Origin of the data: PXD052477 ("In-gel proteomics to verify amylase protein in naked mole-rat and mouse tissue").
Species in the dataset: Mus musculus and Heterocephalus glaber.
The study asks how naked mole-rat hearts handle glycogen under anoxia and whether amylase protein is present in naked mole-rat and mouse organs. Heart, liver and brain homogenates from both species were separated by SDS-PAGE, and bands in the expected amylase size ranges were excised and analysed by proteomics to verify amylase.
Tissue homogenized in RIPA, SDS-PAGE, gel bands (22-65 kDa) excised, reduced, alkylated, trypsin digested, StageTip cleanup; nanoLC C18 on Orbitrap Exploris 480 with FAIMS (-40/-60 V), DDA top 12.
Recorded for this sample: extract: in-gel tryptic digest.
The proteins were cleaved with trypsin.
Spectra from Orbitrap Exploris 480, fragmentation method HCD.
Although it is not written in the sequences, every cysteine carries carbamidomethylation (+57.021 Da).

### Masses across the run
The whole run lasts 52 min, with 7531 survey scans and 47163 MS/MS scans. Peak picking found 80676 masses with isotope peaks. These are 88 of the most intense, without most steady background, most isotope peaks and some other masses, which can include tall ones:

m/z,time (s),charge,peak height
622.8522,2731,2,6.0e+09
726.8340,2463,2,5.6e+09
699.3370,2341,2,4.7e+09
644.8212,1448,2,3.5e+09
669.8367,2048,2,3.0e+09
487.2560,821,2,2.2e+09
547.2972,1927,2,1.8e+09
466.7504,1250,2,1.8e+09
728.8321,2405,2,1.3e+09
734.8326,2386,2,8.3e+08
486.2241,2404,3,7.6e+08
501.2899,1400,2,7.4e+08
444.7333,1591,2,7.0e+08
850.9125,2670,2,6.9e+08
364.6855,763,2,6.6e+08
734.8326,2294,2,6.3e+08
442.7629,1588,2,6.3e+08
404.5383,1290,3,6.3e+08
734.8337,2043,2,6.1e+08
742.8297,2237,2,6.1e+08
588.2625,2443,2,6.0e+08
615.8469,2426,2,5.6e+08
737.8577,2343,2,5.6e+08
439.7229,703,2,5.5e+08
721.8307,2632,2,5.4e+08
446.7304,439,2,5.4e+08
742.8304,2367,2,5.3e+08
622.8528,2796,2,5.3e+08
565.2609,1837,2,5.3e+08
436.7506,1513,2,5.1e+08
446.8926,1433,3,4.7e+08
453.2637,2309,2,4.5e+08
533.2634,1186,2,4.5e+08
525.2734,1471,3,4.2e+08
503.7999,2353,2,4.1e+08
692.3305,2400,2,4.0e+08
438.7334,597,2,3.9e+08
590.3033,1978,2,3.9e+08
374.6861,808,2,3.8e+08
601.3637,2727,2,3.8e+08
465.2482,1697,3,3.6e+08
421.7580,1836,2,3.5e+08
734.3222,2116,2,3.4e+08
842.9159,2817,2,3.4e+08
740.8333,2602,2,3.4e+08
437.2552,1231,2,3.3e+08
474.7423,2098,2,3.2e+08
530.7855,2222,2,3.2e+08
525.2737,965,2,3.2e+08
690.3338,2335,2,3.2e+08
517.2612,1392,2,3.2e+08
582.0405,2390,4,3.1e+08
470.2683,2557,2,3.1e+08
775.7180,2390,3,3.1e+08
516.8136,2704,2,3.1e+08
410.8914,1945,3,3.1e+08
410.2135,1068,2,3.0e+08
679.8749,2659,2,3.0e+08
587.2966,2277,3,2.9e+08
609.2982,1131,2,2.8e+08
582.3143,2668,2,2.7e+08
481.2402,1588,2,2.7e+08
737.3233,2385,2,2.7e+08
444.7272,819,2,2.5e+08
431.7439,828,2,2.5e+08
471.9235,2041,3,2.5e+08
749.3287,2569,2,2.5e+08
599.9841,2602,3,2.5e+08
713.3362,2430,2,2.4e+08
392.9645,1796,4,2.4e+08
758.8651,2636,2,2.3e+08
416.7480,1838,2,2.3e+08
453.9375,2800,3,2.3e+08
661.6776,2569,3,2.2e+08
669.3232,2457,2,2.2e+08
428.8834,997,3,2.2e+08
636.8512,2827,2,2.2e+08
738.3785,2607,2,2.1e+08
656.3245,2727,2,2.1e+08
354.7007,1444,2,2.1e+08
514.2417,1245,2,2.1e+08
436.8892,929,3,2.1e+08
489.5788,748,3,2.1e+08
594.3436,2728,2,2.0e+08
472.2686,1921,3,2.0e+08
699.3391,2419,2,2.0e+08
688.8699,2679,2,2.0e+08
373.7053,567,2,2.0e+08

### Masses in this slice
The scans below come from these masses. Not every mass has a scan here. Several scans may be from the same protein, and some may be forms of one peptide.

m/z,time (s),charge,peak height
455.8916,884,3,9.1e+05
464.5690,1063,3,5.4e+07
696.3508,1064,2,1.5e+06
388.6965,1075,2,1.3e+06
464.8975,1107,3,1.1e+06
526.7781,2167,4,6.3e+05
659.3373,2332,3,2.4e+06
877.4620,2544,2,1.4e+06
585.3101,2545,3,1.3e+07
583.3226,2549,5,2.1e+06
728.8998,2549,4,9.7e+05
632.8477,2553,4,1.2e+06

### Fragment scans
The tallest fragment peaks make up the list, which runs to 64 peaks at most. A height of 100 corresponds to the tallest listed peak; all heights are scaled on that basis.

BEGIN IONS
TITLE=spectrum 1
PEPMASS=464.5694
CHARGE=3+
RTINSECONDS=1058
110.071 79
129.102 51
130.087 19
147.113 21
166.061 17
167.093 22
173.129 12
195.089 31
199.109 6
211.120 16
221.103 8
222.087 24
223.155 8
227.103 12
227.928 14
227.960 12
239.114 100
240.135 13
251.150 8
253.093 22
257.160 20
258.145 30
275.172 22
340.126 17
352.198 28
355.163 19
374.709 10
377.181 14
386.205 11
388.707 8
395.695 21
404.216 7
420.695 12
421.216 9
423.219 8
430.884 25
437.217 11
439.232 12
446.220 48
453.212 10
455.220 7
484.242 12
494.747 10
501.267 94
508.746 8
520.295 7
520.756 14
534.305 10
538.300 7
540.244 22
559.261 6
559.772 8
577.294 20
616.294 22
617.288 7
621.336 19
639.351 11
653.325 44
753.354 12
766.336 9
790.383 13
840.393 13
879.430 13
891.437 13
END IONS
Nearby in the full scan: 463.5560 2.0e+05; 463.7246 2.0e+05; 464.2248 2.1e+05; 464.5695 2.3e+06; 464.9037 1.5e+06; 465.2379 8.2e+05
Ranked matches:
#1 THLSLSHDPEQK, high
Fragment ions: 239.114 (b2); 501.267 (y4); 110.071 (H immonium); 129.102 (y1-18); 446.220 (b8^2); 258.145 (y2-17); 352.198 (b3); 430.884 (y11^3); 616.294 (y5); 275.172 (y2); 253.093 (int(HD)); 147.113 (y1); 577.294 (y10^2); 257.160 (y2-18); 130.087 (y1-17); 621.336 (b6-18); 355.163 (int(PEQ)); 340.126 (int(SHD)); 211.120 (a2); 377.181 (y6^2); 520.756 (y9^2); 891.437 (b8); 840.393 (y7); 227.103 (int(PE)); 753.354 (y6); 420.695 (y7^2); 484.242 (y4-17); 439.232 (b4); 639.351 (b6); 437.217 (b8-18^2); 386.205 (y3-18); 453.212 (int(LSHD)); 494.747 (b9^2); 534.305 (b5-18); 421.216 (b4-18); 388.707 (b7^2); 251.150 (int(HL)); 221.103 (b2-18); 223.155 (int(HL-28)); 404.216 (y3); 559.261 (b10^2); 199.109 (int(PE-28))

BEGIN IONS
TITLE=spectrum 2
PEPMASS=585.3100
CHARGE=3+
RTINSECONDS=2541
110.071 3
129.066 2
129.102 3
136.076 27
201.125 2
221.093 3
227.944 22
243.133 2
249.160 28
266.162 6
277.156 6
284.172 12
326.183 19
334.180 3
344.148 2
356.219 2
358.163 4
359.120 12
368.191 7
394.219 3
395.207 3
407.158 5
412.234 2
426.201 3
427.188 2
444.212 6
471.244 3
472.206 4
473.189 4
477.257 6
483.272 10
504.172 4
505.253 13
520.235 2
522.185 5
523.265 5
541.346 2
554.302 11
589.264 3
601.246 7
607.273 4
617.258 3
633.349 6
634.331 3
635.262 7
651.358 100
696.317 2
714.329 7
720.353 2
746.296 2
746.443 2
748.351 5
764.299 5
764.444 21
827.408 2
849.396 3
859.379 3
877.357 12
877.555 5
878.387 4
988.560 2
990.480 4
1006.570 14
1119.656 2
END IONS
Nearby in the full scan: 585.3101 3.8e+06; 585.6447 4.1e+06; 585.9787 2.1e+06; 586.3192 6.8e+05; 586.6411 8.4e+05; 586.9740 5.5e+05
Ranked matches:
#1 IYGADDIELLPAAQHK, high
Fragment ions: 651.358 (y6); 249.160 (a2); 136.076 (Y immonium); 764.444 (y7); 326.183 (y6^2); 1006.570 (y9); 505.253 (int(PAAQH)); 359.120 (int(GADD)); 284.172 (y2); 554.302 (y5); 483.272 (y4); 635.262 (b6); 368.191 (int(PAAQ)); 277.156 (b2); 266.162 (y2-18); 407.158 (int(YGAD)); 748.351 (b7); 358.163 (int(DIE)); 473.189 (int(DDIE)); 990.480 (b9); 607.273 (a6); 334.180 (b3); 634.331 (y6-17); 110.071 (H immonium); 129.102 (y1-18); 395.207 (y3-17); 471.244 (int(DIEL)); 221.093 (int(YG)); 394.219 (y3-18); 859.379 (b8-18); 617.258 (b6-18); 988.560 (y9-18); 243.133 (int(IE)); 1119.656 (y10); 344.148 (int(DDI)); 720.353 (a7); 520.235 (b5); 356.219 (int(IEL)); 129.066 (int(GA)); 412.234 (y3)

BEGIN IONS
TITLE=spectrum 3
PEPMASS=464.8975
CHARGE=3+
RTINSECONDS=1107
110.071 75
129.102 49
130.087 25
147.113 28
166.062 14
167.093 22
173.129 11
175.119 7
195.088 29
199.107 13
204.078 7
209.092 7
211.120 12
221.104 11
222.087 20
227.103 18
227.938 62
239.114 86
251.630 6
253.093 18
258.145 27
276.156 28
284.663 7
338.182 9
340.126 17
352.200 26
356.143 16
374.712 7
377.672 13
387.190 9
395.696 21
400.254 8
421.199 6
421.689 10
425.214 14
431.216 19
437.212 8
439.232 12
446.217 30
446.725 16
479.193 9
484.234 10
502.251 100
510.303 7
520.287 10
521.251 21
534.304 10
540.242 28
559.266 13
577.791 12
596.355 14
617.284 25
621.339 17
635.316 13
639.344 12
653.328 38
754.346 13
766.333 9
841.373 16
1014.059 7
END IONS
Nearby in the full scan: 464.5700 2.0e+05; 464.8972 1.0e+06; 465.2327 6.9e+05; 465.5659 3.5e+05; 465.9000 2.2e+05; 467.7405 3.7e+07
Compared with scan 1, this peptide measures about 0.98 Da heavier. The peaks in common include scan 1's b2, b3, b4, b6, b8^2, b10^2 and y1. Shifted by that mass, divided by the ion's charge: scan 1's y2 to 276.156, y4 to 502.251, y5 to 617.284, y6 to 754.346, y6^2 to 377.672.
Ranked matches:
#1 THLSLSHDPEQ(deam)K, high
Fragment ions: 502.251 (y4); 239.114 (b2); 110.071 (H immonium); 129.102 (y1-18); 446.217 (b8^2); 147.113 (y1); 276.156 (y2); 258.145 (y2-18); 352.200 (b3); 130.087 (y1-17); 617.284 (y5); 521.251 (y9^2); 431.216 (y11^3); 227.103 (int(PE)); 253.093 (int(HD)); 621.339 (b6-18); 340.126 (int(SHD)); 841.373 (y7); 356.143 (int(PEQ(deam))); 425.214 (int(SLSH)); 754.346 (y6); 377.672 (y6^2); 559.266 (b10^2); 199.107 (int(PE-28)); 439.232 (b4); 577.791 (y10^2); 211.120 (a2); 639.344 (b6); 221.104 (b2-18); 534.304 (b5-18); 338.182 (int(HLS)); 387.190 (y3-18); 479.193 (int(HDPE)); 437.212 (b8-18^2); 209.092 (int(PE-18)); 251.630 (y4^2)

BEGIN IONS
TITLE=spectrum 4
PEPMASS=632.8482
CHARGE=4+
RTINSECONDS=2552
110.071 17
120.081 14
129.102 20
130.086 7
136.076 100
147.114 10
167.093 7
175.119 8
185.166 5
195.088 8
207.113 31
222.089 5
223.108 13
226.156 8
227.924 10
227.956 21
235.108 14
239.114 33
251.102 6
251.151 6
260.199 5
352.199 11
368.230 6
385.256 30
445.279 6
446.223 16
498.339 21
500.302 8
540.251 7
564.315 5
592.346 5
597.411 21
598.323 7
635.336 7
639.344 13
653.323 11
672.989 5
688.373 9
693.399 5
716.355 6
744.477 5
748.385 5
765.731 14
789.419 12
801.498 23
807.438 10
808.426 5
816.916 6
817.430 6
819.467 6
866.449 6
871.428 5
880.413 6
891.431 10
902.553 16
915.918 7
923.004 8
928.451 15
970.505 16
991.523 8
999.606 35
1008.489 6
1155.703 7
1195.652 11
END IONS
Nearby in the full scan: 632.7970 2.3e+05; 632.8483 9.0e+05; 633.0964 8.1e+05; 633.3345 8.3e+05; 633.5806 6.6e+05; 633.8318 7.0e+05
Compared with scan 1, this peptide measures about 1136.68 Da heavier. The peaks in common include that scan's b2, b3, b6, b8 and b8^2.
Ranked matches:
#1 THLSLSHDPEQKGVPTGFVLPIR, high
Fragment ions: 999.606 (y9); 239.114 (b2); 385.256 (y3); 801.498 (y7); 597.411 (y5); 498.339 (y4); 110.071 (H immonium); 446.223 (b8^2); 902.553 (y8); 120.081 (F immonium); 639.344 (b6); 352.199 (b3); 891.431 (b8); 500.302 (y9^2); 175.119 (y1); 1155.703 (y11); 819.467 (y15^2); 368.230 (y3-17); 744.477 (y6)

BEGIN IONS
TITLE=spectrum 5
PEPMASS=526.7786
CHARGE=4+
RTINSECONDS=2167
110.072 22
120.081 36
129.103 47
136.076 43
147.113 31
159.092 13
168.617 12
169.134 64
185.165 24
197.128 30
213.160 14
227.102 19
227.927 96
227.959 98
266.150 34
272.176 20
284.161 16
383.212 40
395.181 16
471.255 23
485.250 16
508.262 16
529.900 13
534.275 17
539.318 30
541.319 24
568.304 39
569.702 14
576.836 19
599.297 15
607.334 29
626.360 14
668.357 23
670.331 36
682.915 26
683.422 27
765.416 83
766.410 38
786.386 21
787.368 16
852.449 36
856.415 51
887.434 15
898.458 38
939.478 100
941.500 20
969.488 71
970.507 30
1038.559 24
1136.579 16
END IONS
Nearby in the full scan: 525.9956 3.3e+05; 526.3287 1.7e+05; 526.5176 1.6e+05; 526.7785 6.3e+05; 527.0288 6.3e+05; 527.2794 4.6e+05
Ranked matches:
#1 LWAHVYAGAPVSSPEYTKK, high
Fragment ions: 939.478 (y8); 765.416 (y6); 969.488 (b9); 169.134 (int(PV-28)); 129.103 (y1-18); 136.076 (Y immonium); 383.212 (y6^2); 568.304 (y10^2); 898.458 (b8); 670.331 (b13^2); 852.449 (y7); 266.150 (int(PVS-18)); 147.113 (y1); 197.128 (int(PV)); 539.318 (y4); 970.507 (b18-18^2); 607.334 (b5); 1038.559 (y9); 668.357 (y5); 110.072 (H immonium); 272.176 (a2); 941.500 (a9); 227.102 (int(PE)); 284.161 (int(PVS)); 508.262 (b4); 395.181 (int(WAH)); 485.250 (b9^2); 159.092 (W immonium)

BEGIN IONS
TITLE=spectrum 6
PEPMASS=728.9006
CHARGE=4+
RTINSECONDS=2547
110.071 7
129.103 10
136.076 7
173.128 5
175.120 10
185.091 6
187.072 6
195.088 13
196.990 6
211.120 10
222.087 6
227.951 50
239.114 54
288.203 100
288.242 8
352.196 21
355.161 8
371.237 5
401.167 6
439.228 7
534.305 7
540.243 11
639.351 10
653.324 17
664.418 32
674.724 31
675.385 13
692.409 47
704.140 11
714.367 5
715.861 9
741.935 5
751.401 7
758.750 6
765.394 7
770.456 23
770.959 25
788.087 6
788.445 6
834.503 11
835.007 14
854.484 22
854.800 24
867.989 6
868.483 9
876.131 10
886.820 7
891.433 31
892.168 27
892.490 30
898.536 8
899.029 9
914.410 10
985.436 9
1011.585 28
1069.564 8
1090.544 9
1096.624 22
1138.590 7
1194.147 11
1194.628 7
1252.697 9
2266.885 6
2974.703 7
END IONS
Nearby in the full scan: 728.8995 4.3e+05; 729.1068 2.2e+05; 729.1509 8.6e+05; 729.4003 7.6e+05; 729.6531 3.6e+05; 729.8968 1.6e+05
Compared with scan 4, this peptide measures about 384.21 Da heavier. The peaks in common include scan 4's b2, b3, b6, b8 and y1. Moved by the same mass, divided by the ion's charge: that scan's y9^2 to 692.409 (y12^2 here), y15^2 to 1011.585 (y18^2 here).
Ranked matches:
#1 THLSLSHDPEQKGVPTGFVLPIRDIR, fairly high
Fragment ions: 288.203 (y2); 239.114 (b2); 692.409 (y12^2); 891.433 (b8); 674.724 (y18^3); 1011.585 (y18^2); 892.168 (y24^3); 770.959 (y14^2 13C); 770.456 (y14^2); 352.196 (b3); 835.007 (y15^2 13C); 834.503 (y15^2); 211.120 (a2); 639.351 (b6); 175.120 (y1); 715.861 (b13^2); 355.161 (int(PEQ)); 898.536 (y16^2); 439.228 (b4); 534.305 (b5-18); 110.071 (H immonium); 765.394 (b14^2); 758.750 (y20^3); 741.935 (y13^2)

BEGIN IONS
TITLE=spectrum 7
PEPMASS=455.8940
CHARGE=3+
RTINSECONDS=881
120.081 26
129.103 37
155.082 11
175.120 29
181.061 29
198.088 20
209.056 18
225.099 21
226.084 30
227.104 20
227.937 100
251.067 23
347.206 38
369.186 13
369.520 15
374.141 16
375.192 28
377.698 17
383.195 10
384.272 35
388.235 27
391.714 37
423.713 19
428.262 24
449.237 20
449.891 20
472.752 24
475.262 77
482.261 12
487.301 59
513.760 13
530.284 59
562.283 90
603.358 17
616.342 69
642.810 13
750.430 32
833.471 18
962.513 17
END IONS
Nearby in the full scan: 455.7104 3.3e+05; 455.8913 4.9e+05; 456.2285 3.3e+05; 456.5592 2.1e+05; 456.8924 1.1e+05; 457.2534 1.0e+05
Ranked matches:
#1 QNPEM(ox)FKQTAR, high
Fragment ions: 562.283 (y9^2); 475.262 (y4); 530.284 (y9-64^2); 347.206 (y3); 750.430 (y6); 226.084 (b2-17); 175.120 (y1); 375.192 (y9^3); 120.081 (F immonium); 225.099 (b2-18); 449.891 (p-18^3); 449.237 (y7^2); 833.471 (y7-64); 603.358 (y5); 962.513 (y8-64); 374.141 (int(PEM(ox))); 513.760 (y8^2)

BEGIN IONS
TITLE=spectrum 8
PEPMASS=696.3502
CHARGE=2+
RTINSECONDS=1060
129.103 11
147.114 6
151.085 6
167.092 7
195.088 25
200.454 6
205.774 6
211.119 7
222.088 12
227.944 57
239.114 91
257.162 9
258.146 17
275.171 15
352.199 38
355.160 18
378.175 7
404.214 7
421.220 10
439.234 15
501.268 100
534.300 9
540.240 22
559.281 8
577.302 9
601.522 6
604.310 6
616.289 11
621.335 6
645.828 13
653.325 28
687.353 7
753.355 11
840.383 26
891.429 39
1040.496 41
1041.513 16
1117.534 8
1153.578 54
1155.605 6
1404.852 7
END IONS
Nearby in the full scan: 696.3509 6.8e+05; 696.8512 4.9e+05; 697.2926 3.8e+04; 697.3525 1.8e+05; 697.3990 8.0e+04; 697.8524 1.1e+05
The same neutral mass as scan 1, at another charge and at about the same time. The peaks in common include that scan's y1, y2, y3, y4, y5, y6, y7 and y10^2.
Ranked matches:
#1 THLSLSHDPEQK, high
Fragment ions: 501.268 (y4); 239.114 (b2); 1153.578 (y10); 1040.496 (y9); 891.429 (b8); 352.199 (b3); 840.383 (y7); 355.160 (int(PEQ)); 258.146 (y2-17); 275.171 (y2); 439.234 (b4); 645.828 (y11^2); 753.355 (y6); 616.289 (y5); 129.103 (y1-18); 421.220 (b4-18); 534.300 (b5-18); 257.162 (y2-18); 577.302 (y10^2); 1117.534 (b10); 404.214 (y3); 211.119 (a2); 687.353 (p-18^2); 621.335 (b6-18); 147.114 (y1)

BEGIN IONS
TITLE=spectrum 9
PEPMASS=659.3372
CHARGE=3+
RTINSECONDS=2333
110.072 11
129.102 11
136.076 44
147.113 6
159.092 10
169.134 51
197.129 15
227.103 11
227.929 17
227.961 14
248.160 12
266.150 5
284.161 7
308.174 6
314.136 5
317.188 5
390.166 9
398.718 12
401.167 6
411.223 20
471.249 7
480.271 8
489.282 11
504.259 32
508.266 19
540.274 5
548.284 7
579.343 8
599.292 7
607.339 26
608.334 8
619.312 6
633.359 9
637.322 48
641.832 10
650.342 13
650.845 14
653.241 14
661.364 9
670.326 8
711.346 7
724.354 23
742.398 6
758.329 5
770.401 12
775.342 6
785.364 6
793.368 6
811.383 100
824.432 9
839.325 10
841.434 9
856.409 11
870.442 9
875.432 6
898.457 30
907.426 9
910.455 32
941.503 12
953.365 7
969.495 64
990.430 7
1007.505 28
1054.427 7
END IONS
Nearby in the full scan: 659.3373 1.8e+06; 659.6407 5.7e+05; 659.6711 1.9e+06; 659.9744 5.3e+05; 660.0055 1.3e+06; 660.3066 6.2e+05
Against scan 5, this peptide measures about 128.10 Da lighter. Shared peaks include that scan's b4, b5, b8, b9 and y1. Moved by the same mass: that scan's y4 to 411.223 (y3 here), y5 to 540.274 (y4 here), y6 to 637.322 (y5 here), y7 to 724.354 (y6 here), y8 to 811.383 (y7 here).
Ranked matches:
#1 LWAHVYAGAPVSSPEYTK, high
Fragment ions: 811.383 (y7); 969.495 (b9); 169.134 (int(PV-28)); 637.322 (y5); 136.076 (Y immonium); 910.455 (y8); 504.259 (y9^2); 898.457 (b8); 1007.505 (y9); 607.339 (b5); 724.354 (y6); 411.223 (y3); 508.266 (b4); 197.129 (int(PV)); 770.401 (b6); 941.503 (a9); 248.160 (y2); 227.103 (int(PE)); 110.072 (H immonium); 129.102 (y1-18); 159.092 (W immonium); 841.434 (b7); 390.166 (int(PEY)); 579.343 (a5); 480.271 (a4); 284.161 (int(PVS)); 147.113 (y1); 793.368 (y7-18); 308.174 (int(AHV)); 619.312 (y5-18); 401.167 (int(SSPE)); 540.274 (y4); 266.150 (int(PVS-18)); 314.136 (int(SPE))

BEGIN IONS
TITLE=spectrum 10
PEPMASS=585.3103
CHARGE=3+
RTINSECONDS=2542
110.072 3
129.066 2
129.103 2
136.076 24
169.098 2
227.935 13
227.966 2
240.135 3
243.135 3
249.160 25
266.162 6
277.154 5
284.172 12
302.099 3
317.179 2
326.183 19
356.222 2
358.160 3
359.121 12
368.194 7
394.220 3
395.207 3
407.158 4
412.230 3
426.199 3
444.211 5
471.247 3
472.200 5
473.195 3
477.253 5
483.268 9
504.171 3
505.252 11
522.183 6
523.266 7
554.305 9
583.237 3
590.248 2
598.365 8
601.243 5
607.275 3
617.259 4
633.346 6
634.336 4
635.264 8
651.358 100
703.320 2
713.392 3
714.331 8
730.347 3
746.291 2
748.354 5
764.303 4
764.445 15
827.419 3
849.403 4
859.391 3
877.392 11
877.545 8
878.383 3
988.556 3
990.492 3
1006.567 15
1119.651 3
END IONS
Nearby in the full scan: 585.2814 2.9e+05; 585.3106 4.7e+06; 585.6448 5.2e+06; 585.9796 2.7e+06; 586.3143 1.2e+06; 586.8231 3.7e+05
Same precursor as scan 2 and at about the same time. Shared peaks include that scan's y3, y4, y5, y6, y6^2, y7, y9 and y10.
Ranked matches:
#1 IYGADDIELLPAAQHK, high
Fragment ions: 651.358 (y6); 249.160 (a2); 136.076 (Y immonium); 326.183 (y6^2); 1006.567 (y9); 764.445 (y7); 359.121 (int(GADD)); 284.172 (y2); 877.392 (b8); 505.252 (int(PAAQH)); 483.268 (y4); 554.305 (y5); 635.264 (b6); 368.194 (int(PAAQ)); 266.162 (y2-18); 277.154 (b2); 748.354 (b7); 617.259 (b6-18); 634.336 (y6-17); 849.403 (a8); 407.158 (int(YGAD)); 859.391 (b8-18); 394.220 (y3-18); 988.556 (y9-18); 412.230 (y3); 990.492 (b9); 243.135 (int(IE)); 471.247 (int(DIEL)); 240.135 (int(PAA)); 302.099 (int(ADD)); 1119.651 (y10); 395.207 (y3-17); 730.347 (b7-18); 607.275 (a6); 358.160 (int(DIE)); 110.072 (H immonium); 129.066 (int(GA)); 129.103 (y1-18); 169.098 (int(PA))

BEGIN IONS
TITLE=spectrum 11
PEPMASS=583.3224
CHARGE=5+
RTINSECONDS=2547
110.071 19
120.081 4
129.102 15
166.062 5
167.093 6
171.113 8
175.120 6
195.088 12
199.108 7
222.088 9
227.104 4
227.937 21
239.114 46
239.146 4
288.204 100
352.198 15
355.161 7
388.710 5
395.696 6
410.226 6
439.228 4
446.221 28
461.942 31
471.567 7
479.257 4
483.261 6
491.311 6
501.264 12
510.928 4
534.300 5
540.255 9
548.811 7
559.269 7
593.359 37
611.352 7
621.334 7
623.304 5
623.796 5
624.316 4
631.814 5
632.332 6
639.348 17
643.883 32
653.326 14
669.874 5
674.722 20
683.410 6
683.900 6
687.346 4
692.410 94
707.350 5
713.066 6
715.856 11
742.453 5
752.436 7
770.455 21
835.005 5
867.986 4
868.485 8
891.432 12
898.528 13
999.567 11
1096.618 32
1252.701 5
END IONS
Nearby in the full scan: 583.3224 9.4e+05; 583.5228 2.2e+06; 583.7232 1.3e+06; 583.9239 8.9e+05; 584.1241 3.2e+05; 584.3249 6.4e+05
Same neutral mass as scan 6, in a different charge state and at about the same time. The peaks in common include that scan's b8, b13^2, y1, y2, y12^2, y14^2, y16^2 and y18^3.
Ranked matches:
#1 THLSLSHDPEQKGVPTGFVLPIRDIR, high
Fragment ions: 288.204 (y2); 692.410 (y12^2); 239.114 (b2); 593.359 (y10^2); 643.883 (y11^2); 461.942 (y12^3); 446.221 (b8^2); 770.455 (y14^2); 674.722 (y18^3); 110.071 (H immonium); 639.348 (b6); 352.198 (b3); 898.528 (y16^2); 891.432 (b8); 715.856 (b13^2); 171.113 (int(PT-28)); 199.108 (int(PT)); 611.352 (a6); 355.161 (int(PEQ)); 752.436 (y6-17); 559.269 (b10^2); 621.334 (b6-18); 175.120 (y1); 683.900 (y12-17^2); 483.261 (int(PEQK)); 491.311 (y8^2); 713.066 (y19^3); 683.410 (y12-18^2); 388.710 (b7^2); 534.300 (b5-18); 623.304 (b11^2); 120.081 (F immonium); 227.104 (int(PE)); 687.346 (b12^2); 439.228 (b4)

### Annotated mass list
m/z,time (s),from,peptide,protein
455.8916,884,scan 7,QNPEM(ox)FKQTAR,Ube2k
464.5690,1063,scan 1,THLSLSHDPEQK,MTHFD1
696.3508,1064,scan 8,THLSLSHDPEQK,MTHFD1
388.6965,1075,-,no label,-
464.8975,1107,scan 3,THLSLSHDPEQ(deam)K,MTHFD1
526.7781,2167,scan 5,LWAHVYAGAPVSSPEYTKK,Ube2k
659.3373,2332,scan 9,LWAHVYAGAPVSSPEYTK,Ube2k
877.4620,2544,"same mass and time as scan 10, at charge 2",IYGADDIELLPAAQHK,MTHFD1
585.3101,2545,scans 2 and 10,IYGADDIELLPAAQHK,MTHFD1
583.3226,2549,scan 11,THLSLSHDPEQKGVPTGFVLPIRDIR,MTHFD1
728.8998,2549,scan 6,THLSLSHDPEQKGVPTGFVLPIRDIR,MTHFD1
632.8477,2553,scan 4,THLSLSHDPEQKGVPTGFVLPIR,MTHFD1

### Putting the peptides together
- Scans 1, 2, 3, 4, 6, 8, 10 and 11: 4 peptides of C-1-tetrahydrofolate synthase, cytoplasmic (MTHFD1, A0A0P6K8T9, Heterocephalus glaber). These scans cover residues 833-848 and 867-892 of its 935 residues.
- Scans 5, 7 and 9: 3 peptides of Ubiquitin-conjugating enzyme E2 K (Ube2k, P61087, Mus musculus). These scans cover residues 136-165 of its 200 residues.